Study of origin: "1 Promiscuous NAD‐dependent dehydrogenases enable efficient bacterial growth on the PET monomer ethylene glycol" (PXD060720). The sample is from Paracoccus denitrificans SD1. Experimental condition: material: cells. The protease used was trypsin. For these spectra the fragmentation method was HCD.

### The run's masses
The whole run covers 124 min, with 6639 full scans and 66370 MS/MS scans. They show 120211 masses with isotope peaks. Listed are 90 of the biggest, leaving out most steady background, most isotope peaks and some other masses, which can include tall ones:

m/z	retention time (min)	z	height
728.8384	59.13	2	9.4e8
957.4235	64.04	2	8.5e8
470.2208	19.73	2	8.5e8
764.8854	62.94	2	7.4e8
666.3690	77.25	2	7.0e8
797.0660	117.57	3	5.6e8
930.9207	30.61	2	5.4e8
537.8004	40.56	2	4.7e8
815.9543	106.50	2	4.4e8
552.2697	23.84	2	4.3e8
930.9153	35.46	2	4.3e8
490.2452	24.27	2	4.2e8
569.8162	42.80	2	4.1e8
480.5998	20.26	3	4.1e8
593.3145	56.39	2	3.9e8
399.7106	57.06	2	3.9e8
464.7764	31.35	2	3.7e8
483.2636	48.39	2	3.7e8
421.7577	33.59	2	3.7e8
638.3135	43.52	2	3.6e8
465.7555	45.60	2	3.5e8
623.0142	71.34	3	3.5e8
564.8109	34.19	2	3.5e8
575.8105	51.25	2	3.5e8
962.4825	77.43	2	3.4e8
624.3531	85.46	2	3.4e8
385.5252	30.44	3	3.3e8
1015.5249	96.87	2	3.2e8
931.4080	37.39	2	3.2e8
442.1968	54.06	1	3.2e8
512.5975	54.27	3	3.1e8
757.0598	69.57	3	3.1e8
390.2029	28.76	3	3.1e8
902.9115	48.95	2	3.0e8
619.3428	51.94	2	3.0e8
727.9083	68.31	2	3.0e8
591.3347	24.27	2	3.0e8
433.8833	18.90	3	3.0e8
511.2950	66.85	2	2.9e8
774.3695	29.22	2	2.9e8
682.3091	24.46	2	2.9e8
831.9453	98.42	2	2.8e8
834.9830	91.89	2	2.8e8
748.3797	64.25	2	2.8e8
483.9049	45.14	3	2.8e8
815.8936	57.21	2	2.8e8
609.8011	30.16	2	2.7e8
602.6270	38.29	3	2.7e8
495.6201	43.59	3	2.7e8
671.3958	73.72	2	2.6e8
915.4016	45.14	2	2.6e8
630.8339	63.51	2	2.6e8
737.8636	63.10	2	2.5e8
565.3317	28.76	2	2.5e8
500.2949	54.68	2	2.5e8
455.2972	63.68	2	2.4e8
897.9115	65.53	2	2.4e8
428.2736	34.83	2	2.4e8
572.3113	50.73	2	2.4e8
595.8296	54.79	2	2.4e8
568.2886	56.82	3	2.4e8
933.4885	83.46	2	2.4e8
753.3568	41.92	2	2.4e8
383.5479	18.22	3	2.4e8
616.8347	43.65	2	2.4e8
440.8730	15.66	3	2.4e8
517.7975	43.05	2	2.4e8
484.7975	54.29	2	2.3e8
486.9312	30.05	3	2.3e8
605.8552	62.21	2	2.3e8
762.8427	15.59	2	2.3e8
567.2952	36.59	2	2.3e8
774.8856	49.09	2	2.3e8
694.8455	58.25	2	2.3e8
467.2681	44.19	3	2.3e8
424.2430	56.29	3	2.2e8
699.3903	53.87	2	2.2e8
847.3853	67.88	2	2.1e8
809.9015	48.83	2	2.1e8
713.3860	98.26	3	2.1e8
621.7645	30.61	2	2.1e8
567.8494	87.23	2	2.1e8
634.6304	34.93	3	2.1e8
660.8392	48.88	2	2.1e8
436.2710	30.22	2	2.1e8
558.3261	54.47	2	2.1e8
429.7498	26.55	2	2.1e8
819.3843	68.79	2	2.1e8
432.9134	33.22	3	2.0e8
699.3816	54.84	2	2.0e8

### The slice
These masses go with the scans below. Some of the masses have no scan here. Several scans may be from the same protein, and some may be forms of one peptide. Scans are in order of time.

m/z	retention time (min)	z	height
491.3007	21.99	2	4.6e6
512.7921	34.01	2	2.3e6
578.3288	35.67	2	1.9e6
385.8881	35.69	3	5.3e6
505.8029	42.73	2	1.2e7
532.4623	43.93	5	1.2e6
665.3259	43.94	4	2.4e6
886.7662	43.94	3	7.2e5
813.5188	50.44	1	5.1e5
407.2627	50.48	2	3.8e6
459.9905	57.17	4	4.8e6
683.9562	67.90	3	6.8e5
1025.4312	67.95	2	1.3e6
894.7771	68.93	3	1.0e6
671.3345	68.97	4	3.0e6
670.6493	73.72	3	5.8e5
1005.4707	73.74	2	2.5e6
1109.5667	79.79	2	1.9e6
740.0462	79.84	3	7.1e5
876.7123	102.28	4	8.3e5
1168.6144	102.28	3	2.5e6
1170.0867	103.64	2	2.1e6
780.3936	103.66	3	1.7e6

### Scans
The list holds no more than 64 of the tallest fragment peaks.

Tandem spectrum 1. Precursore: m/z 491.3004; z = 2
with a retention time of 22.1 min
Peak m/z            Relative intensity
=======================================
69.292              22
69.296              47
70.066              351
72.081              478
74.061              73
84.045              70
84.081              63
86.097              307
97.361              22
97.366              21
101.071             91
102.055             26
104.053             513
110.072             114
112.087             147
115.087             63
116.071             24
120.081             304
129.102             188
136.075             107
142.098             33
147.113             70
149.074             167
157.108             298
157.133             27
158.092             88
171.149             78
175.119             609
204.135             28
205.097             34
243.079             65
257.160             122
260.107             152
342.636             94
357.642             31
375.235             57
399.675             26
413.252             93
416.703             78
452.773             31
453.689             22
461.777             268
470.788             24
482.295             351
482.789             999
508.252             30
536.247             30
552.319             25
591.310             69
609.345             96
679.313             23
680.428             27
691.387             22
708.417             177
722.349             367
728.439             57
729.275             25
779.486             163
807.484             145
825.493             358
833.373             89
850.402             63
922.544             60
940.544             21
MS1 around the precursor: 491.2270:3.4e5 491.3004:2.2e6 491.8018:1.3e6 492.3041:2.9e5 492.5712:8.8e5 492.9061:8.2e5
Possible peptides:
#1 RPGLGAGVVR | high
Peak assignments: 70.066 = immonium P | 72.081 = immonium V | 86.097 = immonium L/I | 112.087 = immonium R-NH3 | 157.108 = y1-H2O | 158.092 = y1-NH3 | 175.119 = y1 | 257.160 = y2-NH3 | 413.252 = y9++ | 482.295 = prec-H2O++ | 482.789 = prec-NH3++ | 552.319 = b6 | 609.345 = b7 | 691.387 = b8-NH3 | 708.417 = b8 | 728.439 = y8 | 779.486 = a9 | 807.484 = b9 | 825.493 = y9
Looks chimeric with: MQMTDTVR, charge 2, m/z 491.23; its peaks: 260.107 = b2 | 375.235 = y3 | 591.310 = y5 | 722.349 = y6 | 850.402 = y7

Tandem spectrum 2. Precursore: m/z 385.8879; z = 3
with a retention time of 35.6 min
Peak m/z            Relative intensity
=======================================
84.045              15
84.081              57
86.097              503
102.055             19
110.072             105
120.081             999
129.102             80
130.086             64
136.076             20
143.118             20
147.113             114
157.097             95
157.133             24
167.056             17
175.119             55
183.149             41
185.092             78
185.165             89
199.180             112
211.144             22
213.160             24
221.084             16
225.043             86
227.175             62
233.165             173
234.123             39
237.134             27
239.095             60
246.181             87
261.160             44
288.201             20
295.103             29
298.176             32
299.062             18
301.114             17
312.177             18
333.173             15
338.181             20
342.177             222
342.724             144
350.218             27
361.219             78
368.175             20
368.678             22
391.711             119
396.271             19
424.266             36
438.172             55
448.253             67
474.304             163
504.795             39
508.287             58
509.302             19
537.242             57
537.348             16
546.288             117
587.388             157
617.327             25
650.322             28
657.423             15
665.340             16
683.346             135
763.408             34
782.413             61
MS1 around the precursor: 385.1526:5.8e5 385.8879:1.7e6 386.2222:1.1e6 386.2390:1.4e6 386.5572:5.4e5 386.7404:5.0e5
Possible peptides:
#1 FLIVHGNEVK | high
Peak assignments: 84.045 = immonium E-H2O | 84.081 = immonium K-NH3 | 86.097 = immonium L/I | 102.055 = immonium E | 110.072 = immonium H | 120.081 = immonium F | 129.102 = y1-H2O | 130.086 = y1-NH3 | 147.113 = y1 | 185.165 = internal-IV-CO | 199.180 = internal-LI-CO | 213.160 = internal-IV | 227.175 = internal-LI | 233.165 = a2 | 237.134 = internal-VH | 246.181 = y2 | 261.160 = b2 | 301.114 = internal-GNE | 333.173 = y6-H2O++ | 342.177 = y6++ | 350.218 = internal-IVH | 391.711 = y7++ | 438.172 = internal-HGNE | 448.253 = y8++ | 504.795 = y9++ | 546.288 = y5 | 665.340 = y6-H2O | 683.346 = y6 | 782.413 = y7
Looks chimeric with: SPLLSVR, charge 2, m/z 386.24; its peaks: 175.119 = y1 | 185.092 = b2 | 298.176 = b3 | 361.219 = y3 | 474.304 = y4 | 587.388 = y5

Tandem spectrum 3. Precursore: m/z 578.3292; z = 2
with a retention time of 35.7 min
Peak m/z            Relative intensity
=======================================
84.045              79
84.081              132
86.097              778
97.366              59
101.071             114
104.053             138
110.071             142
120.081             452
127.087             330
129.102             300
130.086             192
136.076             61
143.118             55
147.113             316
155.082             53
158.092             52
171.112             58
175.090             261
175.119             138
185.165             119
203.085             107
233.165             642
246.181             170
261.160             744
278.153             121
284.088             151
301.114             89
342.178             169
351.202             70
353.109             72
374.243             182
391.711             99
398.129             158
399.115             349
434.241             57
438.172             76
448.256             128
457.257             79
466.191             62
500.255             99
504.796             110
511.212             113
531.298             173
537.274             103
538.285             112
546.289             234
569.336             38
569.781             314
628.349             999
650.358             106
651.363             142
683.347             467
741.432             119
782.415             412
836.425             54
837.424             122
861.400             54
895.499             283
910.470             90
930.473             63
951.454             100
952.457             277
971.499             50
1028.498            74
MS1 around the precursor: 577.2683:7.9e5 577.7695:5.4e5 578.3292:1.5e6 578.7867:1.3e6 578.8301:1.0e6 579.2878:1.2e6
The same neutral mass as scan 2, at another charge and at about the same time. Shared peaks include scan 2's y2, y5, y6, y6++, y7, y7++, y8++ and y9++.
Possible peptides:
#1 FLIVHGNEVK | high
Peak assignments: 84.045 = immonium E-H2O | 84.081 = immonium K-NH3 | 86.097 = immonium L/I | 110.071 = immonium H | 120.081 = immonium F | 129.102 = y1-H2O | 130.086 = y1-NH3 | 147.113 = y1 | 233.165 = a2 | 246.181 = y2 | 261.160 = b2 | 301.114 = internal-GNE | 342.178 = y6++ | 374.243 = b3 | 391.711 = y7++ | 438.172 = internal-HGNE | 448.256 = y8++ | 504.796 = y9++ | 546.289 = y5 | 683.347 = y6 | 782.415 = y7 | 895.499 = y8 | 910.470 = b8
Looks chimeric with: AMDGELGAYAR, charge 2, m/z 577.27; its peaks: 175.119 = y1 | 203.085 = b2 | 537.274 = y5 | 650.358 = y6 | 836.425 = y8 | 951.454 = y9

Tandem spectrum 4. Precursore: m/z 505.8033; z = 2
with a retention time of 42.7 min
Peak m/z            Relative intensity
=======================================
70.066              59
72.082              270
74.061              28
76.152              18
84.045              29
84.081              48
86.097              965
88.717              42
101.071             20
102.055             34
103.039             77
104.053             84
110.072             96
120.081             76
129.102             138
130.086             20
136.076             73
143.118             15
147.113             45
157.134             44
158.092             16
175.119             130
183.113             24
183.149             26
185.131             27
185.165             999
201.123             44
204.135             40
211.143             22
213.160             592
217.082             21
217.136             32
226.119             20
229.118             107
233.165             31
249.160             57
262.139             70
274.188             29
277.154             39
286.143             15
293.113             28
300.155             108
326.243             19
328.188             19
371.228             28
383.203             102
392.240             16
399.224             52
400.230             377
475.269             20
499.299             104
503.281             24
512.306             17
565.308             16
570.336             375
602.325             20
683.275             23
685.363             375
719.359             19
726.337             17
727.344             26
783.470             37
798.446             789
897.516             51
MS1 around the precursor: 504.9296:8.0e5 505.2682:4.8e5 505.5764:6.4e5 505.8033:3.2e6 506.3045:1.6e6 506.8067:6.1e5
Possible peptides:
#1 LVLDAVPQR | high
Peak assignments: 70.066 = immonium P | 72.082 = immonium V | 84.045 = immonium Q-NH3 | 86.097 = immonium L/I | 101.071 = immonium Q | 158.092 = y1-NH3 | 175.119 = y1 | 185.165 = a2 | 201.123 = internal-LD-CO | 213.160 = b2 | 226.119 = internal-PQ | 229.118 = internal-LD | 300.155 = internal-LDA | 326.243 = b3 | 328.188 = internal-VLD | 383.203 = y3-NH3 | 399.224 = internal-VLDA | 400.230 = y3 | 499.299 = y4 | 512.306 = b5 | 570.336 = y5 | 685.363 = y6 | 798.446 = y7 | 897.516 = y8

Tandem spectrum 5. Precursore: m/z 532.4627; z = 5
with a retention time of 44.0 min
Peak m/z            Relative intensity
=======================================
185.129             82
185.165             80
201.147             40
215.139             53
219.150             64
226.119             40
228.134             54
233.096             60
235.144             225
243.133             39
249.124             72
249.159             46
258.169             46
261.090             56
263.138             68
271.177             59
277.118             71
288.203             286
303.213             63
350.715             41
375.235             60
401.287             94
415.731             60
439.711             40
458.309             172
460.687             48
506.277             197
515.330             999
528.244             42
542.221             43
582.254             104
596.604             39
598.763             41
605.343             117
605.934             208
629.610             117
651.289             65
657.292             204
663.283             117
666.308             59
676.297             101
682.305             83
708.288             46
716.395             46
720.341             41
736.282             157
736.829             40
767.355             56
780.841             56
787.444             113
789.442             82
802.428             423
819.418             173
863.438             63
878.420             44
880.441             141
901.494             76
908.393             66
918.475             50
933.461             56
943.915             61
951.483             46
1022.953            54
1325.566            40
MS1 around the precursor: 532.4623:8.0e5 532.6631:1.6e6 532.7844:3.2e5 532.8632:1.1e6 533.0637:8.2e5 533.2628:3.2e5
Possible peptides:
#1 MESHNHPSYIEPHQGAATGVGGILR | high
Peak assignments: 201.147 = y3++ | 215.139 = internal-IE-CO | 228.134 = internal-GGI | 233.096 = a2 | 243.133 = internal-IE | 258.169 = y5++ | 261.090 = b2 | 271.177 = y2-NH3 | 288.203 = y2 | 401.287 = y3 | 458.309 = y4 | 460.687 = b8++ | 515.330 = y5 | 542.221 = b9++ | 582.254 = b15+++ | 598.763 = b10++ | 605.934 = b16+++ | 629.610 = b17+++ | 663.283 = b11++ | 682.305 = b19+++ | 708.288 = a6 | 736.282 = b6 | 908.393 = b16++ | 943.915 = b17++ | 1022.953 = b19++ | 1325.566 = b11

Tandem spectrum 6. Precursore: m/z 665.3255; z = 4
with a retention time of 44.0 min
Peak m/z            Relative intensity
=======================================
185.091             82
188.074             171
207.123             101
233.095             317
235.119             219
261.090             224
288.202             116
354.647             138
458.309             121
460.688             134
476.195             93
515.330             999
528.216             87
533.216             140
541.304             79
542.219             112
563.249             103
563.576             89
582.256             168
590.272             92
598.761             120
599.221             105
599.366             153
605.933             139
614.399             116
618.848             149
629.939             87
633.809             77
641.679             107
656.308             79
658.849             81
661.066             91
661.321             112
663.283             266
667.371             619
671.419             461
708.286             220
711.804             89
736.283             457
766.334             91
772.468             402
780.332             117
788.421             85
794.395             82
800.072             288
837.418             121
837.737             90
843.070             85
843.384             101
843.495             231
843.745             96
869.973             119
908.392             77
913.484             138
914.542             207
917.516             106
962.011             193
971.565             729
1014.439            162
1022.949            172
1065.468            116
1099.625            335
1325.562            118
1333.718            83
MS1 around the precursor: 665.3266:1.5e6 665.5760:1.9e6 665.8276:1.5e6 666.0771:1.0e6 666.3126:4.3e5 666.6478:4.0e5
Same neutral mass as scan 5, in a different charge state and at about the same time. Recurring here: scan 5's b11++, b15+++, b16++, b16+++, b19++, y2, y4 and y5.
Possible peptides:
#1 MESHNHPSYIEPHQGAATGVGGILR | high
Peak assignments: 185.091 = internal-PS | 207.123 = internal-HP-CO | 233.095 = a2 | 235.119 = internal-HP | 261.090 = b2 | 288.202 = y2 | 458.309 = y4 | 460.688 = b8++ | 515.330 = y5 | 533.216 = b9-H2O++ | 541.304 = y12-H2O++ | 542.219 = b9++ | 563.249 = b14+++ | 582.256 = b15+++ | 598.761 = b10++ | 599.221 = b5 | 605.933 = b16+++ | 614.399 = y6 | 618.848 = y13++ | 641.679 = y19+++ | 658.849 = y14-NH3++ | 661.066 = prec-NH3++++ | 661.321 = prec-NH3++++ M+1 | 663.283 = b11++ | 667.371 = y14++ | 671.419 = y7 | 708.286 = a6 | 711.804 = b12++ | 736.283 = b6 | 772.468 = y8 | 780.332 = b13++ | 800.072 = y23+++ | 843.495 = y9 | 869.973 = y17++ | 908.392 = b16++ | 913.484 = y18++ | 914.542 = y10 | 962.011 = y19++ | 971.565 = y11 | 1014.439 = b19-NH3++ | 1022.949 = b19++ | 1099.625 = y12 | 1325.562 = b11 | 1333.718 = y14

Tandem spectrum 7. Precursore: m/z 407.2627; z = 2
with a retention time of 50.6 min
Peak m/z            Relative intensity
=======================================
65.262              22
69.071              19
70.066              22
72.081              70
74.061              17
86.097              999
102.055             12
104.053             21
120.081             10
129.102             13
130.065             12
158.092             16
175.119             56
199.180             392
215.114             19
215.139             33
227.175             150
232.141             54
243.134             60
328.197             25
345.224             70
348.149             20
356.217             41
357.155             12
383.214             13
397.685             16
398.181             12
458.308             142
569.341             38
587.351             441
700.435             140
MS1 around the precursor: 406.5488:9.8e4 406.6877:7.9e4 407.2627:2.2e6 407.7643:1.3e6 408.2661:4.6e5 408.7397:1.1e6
Possible peptides:
#1 ILEIIGR | high
Peak assignments: 86.097 = immonium L/I | 102.055 = immonium E | 158.092 = y1-NH3 | 175.119 = y1 | 199.180 = a2 | 215.114 = y2-NH3 | 215.139 = internal-LE-CO | 227.175 = b2 | 232.141 = y2 | 243.134 = internal-LE | 328.197 = y3-NH3 | 345.224 = y3 | 356.217 = b3 | 458.308 = y4 | 569.341 = y5-H2O | 587.351 = y5 | 700.435 = y6

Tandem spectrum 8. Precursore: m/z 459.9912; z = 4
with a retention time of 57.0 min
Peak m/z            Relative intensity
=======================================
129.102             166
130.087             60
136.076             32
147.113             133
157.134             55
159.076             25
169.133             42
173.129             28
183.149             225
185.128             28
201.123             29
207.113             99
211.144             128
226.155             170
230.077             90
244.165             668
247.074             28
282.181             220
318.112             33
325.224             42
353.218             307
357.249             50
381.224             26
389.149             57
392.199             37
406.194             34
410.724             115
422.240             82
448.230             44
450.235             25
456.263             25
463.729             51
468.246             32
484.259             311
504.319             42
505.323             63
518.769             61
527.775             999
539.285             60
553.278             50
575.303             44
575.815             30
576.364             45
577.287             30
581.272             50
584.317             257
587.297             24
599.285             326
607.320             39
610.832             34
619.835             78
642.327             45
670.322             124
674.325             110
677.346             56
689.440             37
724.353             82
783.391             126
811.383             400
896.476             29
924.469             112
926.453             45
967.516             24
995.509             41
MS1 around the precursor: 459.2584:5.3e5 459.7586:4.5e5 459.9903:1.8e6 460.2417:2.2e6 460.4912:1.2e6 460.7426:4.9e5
Possible peptides:
#1 PIAAMDALSFGRPEHPK | high
Peak assignments: 129.102 = y1-H2O | 130.087 = y1-NH3 | 147.113 = y1 | 157.134 = internal-IA-CO | 173.129 = internal-LS-CO | 183.149 = a2 | 185.128 = internal-IA | 201.123 = internal-LS | 211.144 = b2 | 226.155 = y2-H2O | 244.165 = y2 | 247.074 = internal-MD | 282.181 = b3 | 318.112 = internal-AMD | 325.224 = a4 | 353.218 = b4 | 381.224 = y3 | 389.149 = internal-AAMD | 410.724 = y7++ | 448.230 = internal-SFGR | 456.263 = a5 | 484.259 = b5 | 518.769 = y9-H2O++ | 527.775 = y9++ | 581.272 = b6-H2O | 584.317 = y10++ | 599.285 = b6 | 607.320 = y5 | 610.832 = y11-H2O++ | 619.835 = y11++ | 642.327 = a7 | 670.322 = b7 | 677.346 = y12++ | 967.516 = y8

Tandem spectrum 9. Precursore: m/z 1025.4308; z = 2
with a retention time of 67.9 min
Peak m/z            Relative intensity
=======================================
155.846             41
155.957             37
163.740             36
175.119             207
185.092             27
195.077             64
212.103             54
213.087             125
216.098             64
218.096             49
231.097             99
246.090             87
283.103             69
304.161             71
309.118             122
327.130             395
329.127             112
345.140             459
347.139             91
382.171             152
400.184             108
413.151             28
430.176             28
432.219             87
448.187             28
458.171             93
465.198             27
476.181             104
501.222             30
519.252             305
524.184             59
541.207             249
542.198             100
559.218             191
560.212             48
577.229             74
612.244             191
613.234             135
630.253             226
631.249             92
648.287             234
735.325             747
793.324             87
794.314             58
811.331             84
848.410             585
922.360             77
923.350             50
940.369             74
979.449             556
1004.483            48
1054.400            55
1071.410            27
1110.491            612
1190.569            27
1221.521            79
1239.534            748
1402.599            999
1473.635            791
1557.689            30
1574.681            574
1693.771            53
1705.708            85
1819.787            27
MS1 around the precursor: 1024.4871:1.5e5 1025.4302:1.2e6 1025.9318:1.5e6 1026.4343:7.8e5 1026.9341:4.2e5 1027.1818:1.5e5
Possible peptides:
#1 ETNMTAYEMMLSESQER | high
Peak assignments: 175.119 = y1 | 213.087 = b2-H2O | 216.098 = internal-TN | 218.096 = internal-NM-CO | 231.097 = b2 | 246.090 = internal-NM | 304.161 = y2 | 327.130 = b3-H2O | 329.127 = internal-TNM-H2O | 345.140 = b3 | 347.139 = internal-TNM | 432.219 = y3 | 448.187 = a4 | 458.171 = b4-H2O | 465.198 = internal-TAYE | 476.181 = b4 | 519.252 = y4 | 559.218 = b5-H2O | 577.229 = b5 | 630.253 = b6-H2O | 735.325 = y6 | 793.324 = b7-H2O | 811.331 = b7 | 848.410 = y7 | 922.360 = b8-H2O | 923.350 = b8-NH3 | 940.369 = b8 | 979.449 = y8 | 1071.410 = b9 | 1110.491 = y9 | 1221.521 = y10-H2O | 1239.534 = y10 | 1402.599 = y11 | 1473.635 = y12 | 1574.681 = y13 | 1705.708 = y14

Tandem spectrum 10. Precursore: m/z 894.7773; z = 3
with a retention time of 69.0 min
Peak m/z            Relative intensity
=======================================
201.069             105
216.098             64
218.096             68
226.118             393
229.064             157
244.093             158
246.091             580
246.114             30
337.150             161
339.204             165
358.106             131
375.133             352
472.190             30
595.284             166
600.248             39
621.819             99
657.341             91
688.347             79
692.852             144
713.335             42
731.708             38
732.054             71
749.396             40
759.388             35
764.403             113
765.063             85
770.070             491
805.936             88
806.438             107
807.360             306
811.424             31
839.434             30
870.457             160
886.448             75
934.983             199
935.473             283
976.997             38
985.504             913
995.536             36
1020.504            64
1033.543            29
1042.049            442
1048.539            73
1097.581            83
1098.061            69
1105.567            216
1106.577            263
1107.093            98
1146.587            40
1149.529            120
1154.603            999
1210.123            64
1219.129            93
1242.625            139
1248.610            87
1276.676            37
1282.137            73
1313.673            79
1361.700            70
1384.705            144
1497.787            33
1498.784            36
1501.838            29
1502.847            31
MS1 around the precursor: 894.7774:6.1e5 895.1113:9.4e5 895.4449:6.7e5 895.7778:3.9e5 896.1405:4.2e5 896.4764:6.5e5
Possible peptides:
#1 MNEPQITEELIAAHGLKPDEYQR | high
Peak assignments: 216.098 = internal-NE-CO | 218.096 = a2 | 226.118 = internal-PQ | 229.064 = b2-NH3 | 244.093 = internal-NE | 246.091 = b2 | 339.204 = internal-PQI | 358.106 = b3-NH3 | 375.133 = b3 | 472.190 = b4 | 595.284 = y4 | 600.248 = b5 | 621.819 = y10++ | 657.341 = y11++ | 692.852 = y12++ | 713.335 = b6 | 749.396 = y13++ | 770.070 = y20+++ | 805.936 = y14++ | 806.438 = y14++ M+1 | 807.360 = y6 | 870.457 = y15++ | 934.983 = y16++ | 935.473 = y7 | 976.997 = y17-NH3++ | 985.504 = y17++ | 1033.543 = y18-NH3++ | 1042.049 = y18++ | 1048.539 = y8 | 1097.581 = y19-NH3++ | 1105.567 = y9 | 1106.577 = y9 M+1 | 1154.603 = y20++ | 1210.123 = y21-H2O++ | 1219.129 = y21++ | 1242.625 = y10 | 1313.673 = y11 | 1384.705 = y12 | 1497.787 = y13 | 1498.784 = y13 M+1

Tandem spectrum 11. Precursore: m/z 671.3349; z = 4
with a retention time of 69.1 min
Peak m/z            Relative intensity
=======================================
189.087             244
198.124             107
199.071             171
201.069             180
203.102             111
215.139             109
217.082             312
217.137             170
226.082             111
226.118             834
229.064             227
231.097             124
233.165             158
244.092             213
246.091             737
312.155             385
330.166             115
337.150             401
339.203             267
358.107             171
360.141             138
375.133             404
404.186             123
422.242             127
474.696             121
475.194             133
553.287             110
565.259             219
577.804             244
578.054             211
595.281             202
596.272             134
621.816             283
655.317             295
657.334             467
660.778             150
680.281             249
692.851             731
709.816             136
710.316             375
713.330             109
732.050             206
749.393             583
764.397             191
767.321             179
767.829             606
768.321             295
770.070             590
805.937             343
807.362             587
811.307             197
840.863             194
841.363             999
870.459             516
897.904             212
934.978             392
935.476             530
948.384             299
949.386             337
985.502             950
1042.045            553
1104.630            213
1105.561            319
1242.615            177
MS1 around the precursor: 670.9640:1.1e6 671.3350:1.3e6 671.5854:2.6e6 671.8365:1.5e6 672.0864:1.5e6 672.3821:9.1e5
Same neutral mass as scan 10, in a different charge state and at about the same time. The peaks in common include that scan's y12++, y13++, y14++, y15++, y16++, y17++, y18++ and y20+++.
Possible peptides:
#1 MNEPQITEELIAAHGLKPDEYQR | high
Peak assignments: 198.124 = internal-PQ-CO | 203.102 = internal-TE-CO | 215.139 = internal-IT | 226.082 = internal-NE-H2O | 226.118 = internal-PQ | 229.064 = b2-NH3 | 231.097 = internal-TE | 244.092 = internal-NE | 246.091 = b2 | 339.203 = internal-PQI | 358.107 = b3-NH3 | 360.141 = internal-TEE | 375.133 = b3 | 404.186 = y6++ | 553.287 = y9++ | 577.804 = y20++++ | 578.054 = y20++++ M+1 | 595.281 = y4 | 621.816 = y10++ | 657.334 = y11++ | 692.851 = y12++ | 710.316 = y5 | 713.330 = b6 | 749.393 = y13++ | 770.070 = y20+++ | 805.937 = y14++ | 807.362 = y6 | 870.459 = y15++ | 934.978 = y16++ | 935.476 = y16++ M+1 | 985.502 = y17++ | 1042.045 = y18++ | 1105.561 = y9 | 1242.615 = y10
Looks chimeric with: DTLFDVEEIHMDSESSR, charge 3, m/z 670.63; its peaks: 217.082 = b2 | 330.166 = b3 | 565.259 = y5 | 680.281 = y6 | 948.384 = y8

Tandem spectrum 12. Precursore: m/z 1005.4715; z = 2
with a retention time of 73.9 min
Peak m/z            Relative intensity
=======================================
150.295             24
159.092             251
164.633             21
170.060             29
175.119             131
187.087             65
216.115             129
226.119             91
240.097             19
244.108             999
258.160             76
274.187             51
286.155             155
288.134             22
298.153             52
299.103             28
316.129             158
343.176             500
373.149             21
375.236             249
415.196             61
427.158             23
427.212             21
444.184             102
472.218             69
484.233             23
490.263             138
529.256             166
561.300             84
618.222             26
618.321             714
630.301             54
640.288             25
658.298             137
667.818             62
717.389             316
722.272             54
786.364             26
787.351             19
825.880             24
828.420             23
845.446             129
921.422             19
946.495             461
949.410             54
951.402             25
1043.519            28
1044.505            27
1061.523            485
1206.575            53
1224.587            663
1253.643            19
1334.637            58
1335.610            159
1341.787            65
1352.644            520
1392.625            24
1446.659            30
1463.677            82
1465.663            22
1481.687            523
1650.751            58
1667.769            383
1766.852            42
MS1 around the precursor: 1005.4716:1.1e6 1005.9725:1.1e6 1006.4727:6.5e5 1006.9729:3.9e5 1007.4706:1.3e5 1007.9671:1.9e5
Possible peptides:
#1 GWVWEQYDTQVGADTVR | high
Peak assignments: 159.092 = immonium W | 175.119 = y1 | 216.115 = a2 | 244.108 = b2 | 258.160 = internal-WV-CO | 274.187 = y2 | 286.155 = internal-WV | 288.134 = internal-WE-CO | 316.129 = internal-WE | 343.176 = b3 | 375.236 = y3 | 415.196 = internal-VWE | 490.263 = y4 | 529.256 = b4 | 561.300 = y5 | 618.321 = y6 | 630.301 = a5 | 640.288 = b5-H2O | 658.298 = b5 | 667.818 = y12-H2O++ | 717.389 = y7 | 786.364 = b6 | 825.880 = y14-NH3++ | 828.420 = y8-NH3 | 845.446 = y8 | 946.495 = y9 | 1043.519 = y10-H2O | 1044.505 = y10-NH3 | 1061.523 = y10 | 1206.575 = y11-H2O | 1224.587 = y11 | 1334.637 = y12-H2O | 1335.610 = y12-NH3 | 1352.644 = y12 | 1392.625 = b11 | 1463.677 = y13-H2O | 1481.687 = y13 | 1650.751 = y14-NH3 | 1667.769 = y14

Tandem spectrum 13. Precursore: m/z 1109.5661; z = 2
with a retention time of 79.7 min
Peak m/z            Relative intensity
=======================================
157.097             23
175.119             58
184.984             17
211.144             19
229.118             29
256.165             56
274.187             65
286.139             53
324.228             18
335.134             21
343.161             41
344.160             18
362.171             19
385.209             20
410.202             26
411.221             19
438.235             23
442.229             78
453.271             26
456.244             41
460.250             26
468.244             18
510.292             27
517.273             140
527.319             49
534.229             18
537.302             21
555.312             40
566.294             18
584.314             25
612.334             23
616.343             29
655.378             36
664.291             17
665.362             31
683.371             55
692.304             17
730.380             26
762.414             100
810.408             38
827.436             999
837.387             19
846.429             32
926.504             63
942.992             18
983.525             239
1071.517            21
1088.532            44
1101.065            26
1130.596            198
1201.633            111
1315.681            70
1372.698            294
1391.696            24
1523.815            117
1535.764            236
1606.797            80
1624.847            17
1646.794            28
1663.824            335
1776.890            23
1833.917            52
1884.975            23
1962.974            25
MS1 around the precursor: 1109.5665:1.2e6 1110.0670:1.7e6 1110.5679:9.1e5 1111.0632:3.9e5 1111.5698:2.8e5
Possible peptides:
#1 GVVEGIGAYGNAFGVPNVGGEVR | high
Peak assignments: 157.097 = b2 | 175.119 = y1 | 229.118 = internal-VE | 256.165 = b3 | 274.187 = y2 | 286.139 = internal-VEG | 335.134 = internal-YGN | 343.161 = internal-VGGE | 385.209 = b4 | 442.229 = b5 | 460.250 = y4 | 517.273 = y5 | 527.319 = a6 | 537.302 = b6-H2O | 555.312 = b6 | 612.334 = b7 | 616.343 = y6 | 655.378 = a8 | 665.362 = b8-H2O | 683.371 = b8 | 730.380 = y7 | 810.408 = y8-NH3 | 827.436 = y8 | 846.429 = b9 | 926.504 = y9 | 983.525 = y10 | 1071.517 = b12-NH3 | 1088.532 = b12 | 1130.596 = y11 | 1201.633 = y12 | 1315.681 = y13 | 1372.698 = y14 | 1391.696 = b15 | 1535.764 = y15 | 1606.797 = y16 | 1646.794 = y17-NH3 | 1663.824 = y17 | 1776.890 = y18 | 1833.917 = y19 | 1962.974 = y20

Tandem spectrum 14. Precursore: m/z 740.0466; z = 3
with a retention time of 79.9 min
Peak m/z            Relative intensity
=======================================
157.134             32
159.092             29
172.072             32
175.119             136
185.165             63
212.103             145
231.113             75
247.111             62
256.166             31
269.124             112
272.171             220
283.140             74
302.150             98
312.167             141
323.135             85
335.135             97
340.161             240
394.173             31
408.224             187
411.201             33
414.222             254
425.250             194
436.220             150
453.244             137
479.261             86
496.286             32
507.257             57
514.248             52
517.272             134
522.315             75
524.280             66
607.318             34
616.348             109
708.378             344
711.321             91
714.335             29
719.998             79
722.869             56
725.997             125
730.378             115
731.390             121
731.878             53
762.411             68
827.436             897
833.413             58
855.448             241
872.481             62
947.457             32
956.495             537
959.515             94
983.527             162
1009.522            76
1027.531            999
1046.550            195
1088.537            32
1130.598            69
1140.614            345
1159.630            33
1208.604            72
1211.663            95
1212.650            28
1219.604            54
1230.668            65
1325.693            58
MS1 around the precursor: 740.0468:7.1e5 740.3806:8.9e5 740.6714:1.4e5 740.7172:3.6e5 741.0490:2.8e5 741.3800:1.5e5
Same neutral mass as scan 13, at another charge and at about the same time. The peaks in common include that scan's b3, b12, y1, y5, y7, y8, y10 and y11.
Possible peptides:
#1 GVVEGIGAYGNAFGVPNVGGEVR | fairly high
Peak assignments: 175.119 = y1 | 256.166 = b3 | 335.135 = internal-YGN | 414.222 = y8++ | 517.272 = y5 | 730.378 = y7 | 827.436 = y8 | 983.527 = y10 | 1088.537 = b12 | 1130.598 = y11

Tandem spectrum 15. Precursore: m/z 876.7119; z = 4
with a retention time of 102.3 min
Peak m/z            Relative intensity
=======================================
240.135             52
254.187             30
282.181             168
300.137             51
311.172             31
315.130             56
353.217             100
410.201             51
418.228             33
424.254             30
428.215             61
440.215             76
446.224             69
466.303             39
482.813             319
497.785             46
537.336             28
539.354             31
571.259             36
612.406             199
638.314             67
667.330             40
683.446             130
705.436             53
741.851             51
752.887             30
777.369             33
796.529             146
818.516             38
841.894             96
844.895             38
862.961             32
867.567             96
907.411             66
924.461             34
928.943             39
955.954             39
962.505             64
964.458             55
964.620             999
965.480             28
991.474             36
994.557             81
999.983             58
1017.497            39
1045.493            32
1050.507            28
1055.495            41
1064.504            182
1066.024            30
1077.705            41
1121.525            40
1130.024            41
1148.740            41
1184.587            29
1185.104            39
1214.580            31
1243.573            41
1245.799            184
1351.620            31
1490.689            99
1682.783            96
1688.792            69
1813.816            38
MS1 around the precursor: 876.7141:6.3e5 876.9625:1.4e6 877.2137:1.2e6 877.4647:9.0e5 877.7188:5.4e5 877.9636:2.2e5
Possible peptides:
#1 LSSSAPEYDRPWTPTPAAAEMPALPAIAPIAALK | fairly high
Peak assignments: 240.135 = internal-PAA | 282.181 = internal-PAL | 300.137 = internal-MPA | 311.172 = internal-PAAA | 353.217 = internal-ALPA | 418.228 = a5 | 428.215 = b5-H2O | 440.215 = internal-PAAAE | 446.224 = b5 | 466.303 = internal-PIAAL | 482.813 = y10++ | 539.354 = y11++ | 571.259 = internal-PAAAEM | 612.406 = y6 | 683.446 = y7 | 796.529 = y8 | 844.895 = b15++ | 867.567 = y9 | 928.943 = b17++ | 955.954 = b18-NH3++ | 964.458 = b18++ | 964.620 = y10 | 991.474 = b19-NH3++ | 999.983 = b19++ | 1055.495 = b20-H2O++ | 1064.504 = b20++ | 1077.705 = y11 | 1130.024 = b21++ | 1148.740 = y12 | 1245.799 = y13 | 1490.689 = b13 | 1688.792 = b15

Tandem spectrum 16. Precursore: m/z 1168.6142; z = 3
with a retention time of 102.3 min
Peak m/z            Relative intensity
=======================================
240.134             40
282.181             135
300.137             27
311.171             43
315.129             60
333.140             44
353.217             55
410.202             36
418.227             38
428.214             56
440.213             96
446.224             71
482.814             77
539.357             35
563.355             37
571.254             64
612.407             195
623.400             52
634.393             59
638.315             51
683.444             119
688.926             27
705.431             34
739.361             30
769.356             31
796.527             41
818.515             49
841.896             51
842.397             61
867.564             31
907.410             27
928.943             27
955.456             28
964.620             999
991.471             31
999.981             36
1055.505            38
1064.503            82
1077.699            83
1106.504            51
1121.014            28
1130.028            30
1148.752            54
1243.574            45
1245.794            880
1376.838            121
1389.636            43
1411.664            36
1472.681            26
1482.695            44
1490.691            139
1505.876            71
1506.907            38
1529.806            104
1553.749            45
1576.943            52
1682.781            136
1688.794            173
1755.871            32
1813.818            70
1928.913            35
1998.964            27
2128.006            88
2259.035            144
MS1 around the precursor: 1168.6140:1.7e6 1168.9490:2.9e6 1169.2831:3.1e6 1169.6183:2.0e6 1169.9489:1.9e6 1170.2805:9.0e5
Same neutral mass as scan 15, at another charge and at about the same time. Recurring here: that scan's y8, y9, y10, y10++, y11, y11++, y12 and y13.
Possible peptides:
#1 LSSSAPEYDRPWTPTPAAAEMPALPAIAPIAALK | high
Peak assignments: 240.134 = internal-PAA | 282.181 = internal-PAL | 300.137 = internal-MPA | 311.171 = internal-PAAA | 333.140 = internal-SSSA | 353.217 = internal-ALPA | 418.227 = a5 | 428.214 = b5-H2O | 440.213 = internal-PAAAE | 446.224 = b5 | 482.814 = y10++ | 539.357 = y11++ | 563.355 = internal-PALPAI | 571.254 = internal-PAAAEM | 612.407 = y6 | 623.400 = y13++ | 683.444 = y7 | 688.926 = y14++ | 796.527 = y8 | 867.564 = y9 | 928.943 = b17++ | 955.456 = b18-H2O++ | 964.620 = y10 | 991.471 = b19-NH3++ | 999.981 = b19++ | 1055.505 = b20-H2O++ | 1064.503 = b20++ | 1077.699 = y11 | 1106.504 = b10 | 1121.014 = b21-H2O++ | 1130.028 = b21++ | 1148.752 = y12 | 1245.794 = y13 | 1376.838 = y14 | 1389.636 = b12 | 1472.681 = b13-H2O | 1490.691 = b13 | 1505.876 = y15 | 1529.806 = y29++ | 1688.794 = b15 | 1998.964 = b19 | 2128.006 = b20 | 2259.035 = b21

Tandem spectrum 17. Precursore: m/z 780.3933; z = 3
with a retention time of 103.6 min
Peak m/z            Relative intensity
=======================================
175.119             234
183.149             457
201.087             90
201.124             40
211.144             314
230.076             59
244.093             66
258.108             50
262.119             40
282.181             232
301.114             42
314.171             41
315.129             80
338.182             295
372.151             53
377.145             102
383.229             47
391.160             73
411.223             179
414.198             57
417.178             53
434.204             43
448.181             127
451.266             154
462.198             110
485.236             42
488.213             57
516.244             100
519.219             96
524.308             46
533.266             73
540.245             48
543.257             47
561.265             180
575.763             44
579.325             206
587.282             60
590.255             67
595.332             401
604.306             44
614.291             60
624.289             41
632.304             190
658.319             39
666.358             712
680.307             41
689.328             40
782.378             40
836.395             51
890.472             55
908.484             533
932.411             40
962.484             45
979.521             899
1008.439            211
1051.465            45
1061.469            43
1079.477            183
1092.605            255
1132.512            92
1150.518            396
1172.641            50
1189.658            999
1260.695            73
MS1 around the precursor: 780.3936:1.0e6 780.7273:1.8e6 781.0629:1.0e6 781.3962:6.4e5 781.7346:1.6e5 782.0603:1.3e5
Possible peptides:
#1 FGGEAVAFGGDAAPLAELSQLYR | high
Peak assignments: 175.119 = y1 | 183.149 = internal-PL-CO | 201.087 = internal-EA | 201.124 = internal-LS | 211.144 = internal-PL | 230.076 = internal-GGD | 244.093 = internal-GGE | 258.108 = internal-GEA | 262.119 = b3 | 282.181 = internal-APL | 301.114 = internal-GGDA | 314.171 = internal-LAE | 315.129 = internal-GGEA | 338.182 = y2 | 377.145 = internal-FGGD | 391.160 = b4 | 411.223 = internal-PLAE | 434.204 = a5 | 451.266 = y3 | 462.198 = b5 | 524.308 = internal-PLAEL | 543.257 = b6-H2O | 561.265 = b6 | 579.325 = y4 | 595.332 = y10++ | 604.306 = a7 | 614.291 = b7-H2O | 632.304 = b7 | 666.358 = y5 | 836.395 = b9 | 890.472 = y7-H2O | 908.484 = y7 | 979.521 = y8 | 1008.439 = b11 | 1061.469 = b12-H2O | 1079.477 = b12 | 1092.605 = y9 | 1132.512 = b13-H2O | 1150.518 = b13 | 1172.641 = y10-NH3 | 1189.658 = y10 | 1260.695 = y11

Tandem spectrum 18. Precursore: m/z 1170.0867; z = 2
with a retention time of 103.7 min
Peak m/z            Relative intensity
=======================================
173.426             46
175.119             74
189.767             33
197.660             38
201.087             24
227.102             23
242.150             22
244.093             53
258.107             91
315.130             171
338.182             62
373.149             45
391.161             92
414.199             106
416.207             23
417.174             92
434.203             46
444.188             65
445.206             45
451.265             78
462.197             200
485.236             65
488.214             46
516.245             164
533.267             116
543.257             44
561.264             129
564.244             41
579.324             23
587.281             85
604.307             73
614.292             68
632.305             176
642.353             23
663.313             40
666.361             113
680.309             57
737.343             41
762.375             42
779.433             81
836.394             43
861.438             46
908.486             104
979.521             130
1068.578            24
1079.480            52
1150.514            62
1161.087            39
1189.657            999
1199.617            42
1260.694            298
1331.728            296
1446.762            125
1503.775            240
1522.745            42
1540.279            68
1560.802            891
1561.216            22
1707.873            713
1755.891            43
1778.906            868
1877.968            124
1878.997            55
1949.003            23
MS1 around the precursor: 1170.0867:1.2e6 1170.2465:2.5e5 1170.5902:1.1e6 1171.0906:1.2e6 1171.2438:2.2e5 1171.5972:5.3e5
Same neutral mass as scan 17, at another charge and at about the same time. Recurring here: scan 17's y2, y3, y4, y5, y7, y8, y10 and y11.
Possible peptides:
#1 FGGEAVAFGGDAAPLAELSQLYR | high
Peak assignments: 175.119 = y1 | 201.087 = internal-EA | 242.150 = internal-QL | 244.093 = internal-GGE | 258.107 = internal-GEA | 315.130 = internal-GGEA | 338.182 = y2 | 373.149 = b4-H2O | 391.161 = b4 | 434.203 = a5 | 444.188 = b5-H2O | 451.265 = y3 | 462.197 = b5 | 543.257 = b6-H2O | 561.264 = b6 | 579.324 = y4 | 604.307 = a7 | 614.292 = b7-H2O | 632.305 = b7 | 666.361 = y5 | 779.433 = y6 | 836.394 = b9 | 908.486 = y7 | 979.521 = y8 | 1079.480 = b12 | 1150.514 = b13 | 1161.087 = prec-H2O++ | 1189.657 = y10 | 1260.694 = y11 | 1331.728 = y12 | 1446.762 = y13 | 1503.775 = y14 | 1560.802 = y15 | 1707.873 = y16 | 1778.906 = y17 | 1877.968 = y18 | 1949.003 = y19

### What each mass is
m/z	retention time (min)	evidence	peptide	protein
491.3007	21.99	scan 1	RPGLGAGVVR	purL
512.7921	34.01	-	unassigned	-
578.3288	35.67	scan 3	FLIVHGNEVK	purL
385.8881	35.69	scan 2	FLIVHGNEVK	purL
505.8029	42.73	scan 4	LVLDAVPQR	purL
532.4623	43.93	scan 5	MESHNHPSYIEPHQGAATGVGGILR	purL
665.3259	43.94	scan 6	MESHNHPSYIEPHQGAATGVGGILR	purL
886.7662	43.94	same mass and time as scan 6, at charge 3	MESHNHPSYIEPHQGAATGVGGILR	purL
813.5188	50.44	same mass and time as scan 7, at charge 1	ILEIIGR	purL
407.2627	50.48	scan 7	ILEIIGR	purL
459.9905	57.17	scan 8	PIAAMDALSFGRPEHPK	purL
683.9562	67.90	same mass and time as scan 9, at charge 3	ETNMTAYEMMLSESQER	purL
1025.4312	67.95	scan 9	ETNMTAYEMMLSESQER	purL
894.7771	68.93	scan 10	MNEPQITEELIAAHGLKPDEYQR	purL
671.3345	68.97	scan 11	MNEPQITEELIAAHGLKPDEYQR	purL
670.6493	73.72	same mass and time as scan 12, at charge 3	GWVWEQYDTQVGADTVR	purL
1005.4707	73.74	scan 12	GWVWEQYDTQVGADTVR	purL
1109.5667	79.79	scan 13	GVVEGIGAYGNAFGVPNVGGEVR	purL
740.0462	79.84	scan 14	GVVEGIGAYGNAFGVPNVGGEVR	purL
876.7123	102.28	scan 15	LSSSAPEYDRPWTPTPAAAEMPALPAIAPIAALK	purL
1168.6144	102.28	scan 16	LSSSAPEYDRPWTPTPAAAEMPALPAIAPIAALK	purL
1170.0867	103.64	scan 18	FGGEAVAFGGDAAPLAELSQLYR	purL
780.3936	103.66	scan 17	FGGEAVAFGGDAAPLAELSQLYR	purL

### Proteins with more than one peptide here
- Scans 1, 2, 3, 4, 5, 6, 7, 8, 9, 10, 11, 12, 13, 14, 15, 16, 17 and 18: 12 peptides of Phosphoribosylformylglycinamidine synthase subunit PurL (purL, A1B943). These scans cover residues 1-30, 90-114, 123-139, 146-168, 289-314, 350-359, 367-400, 412-438 and 689-711 of its 723 residues.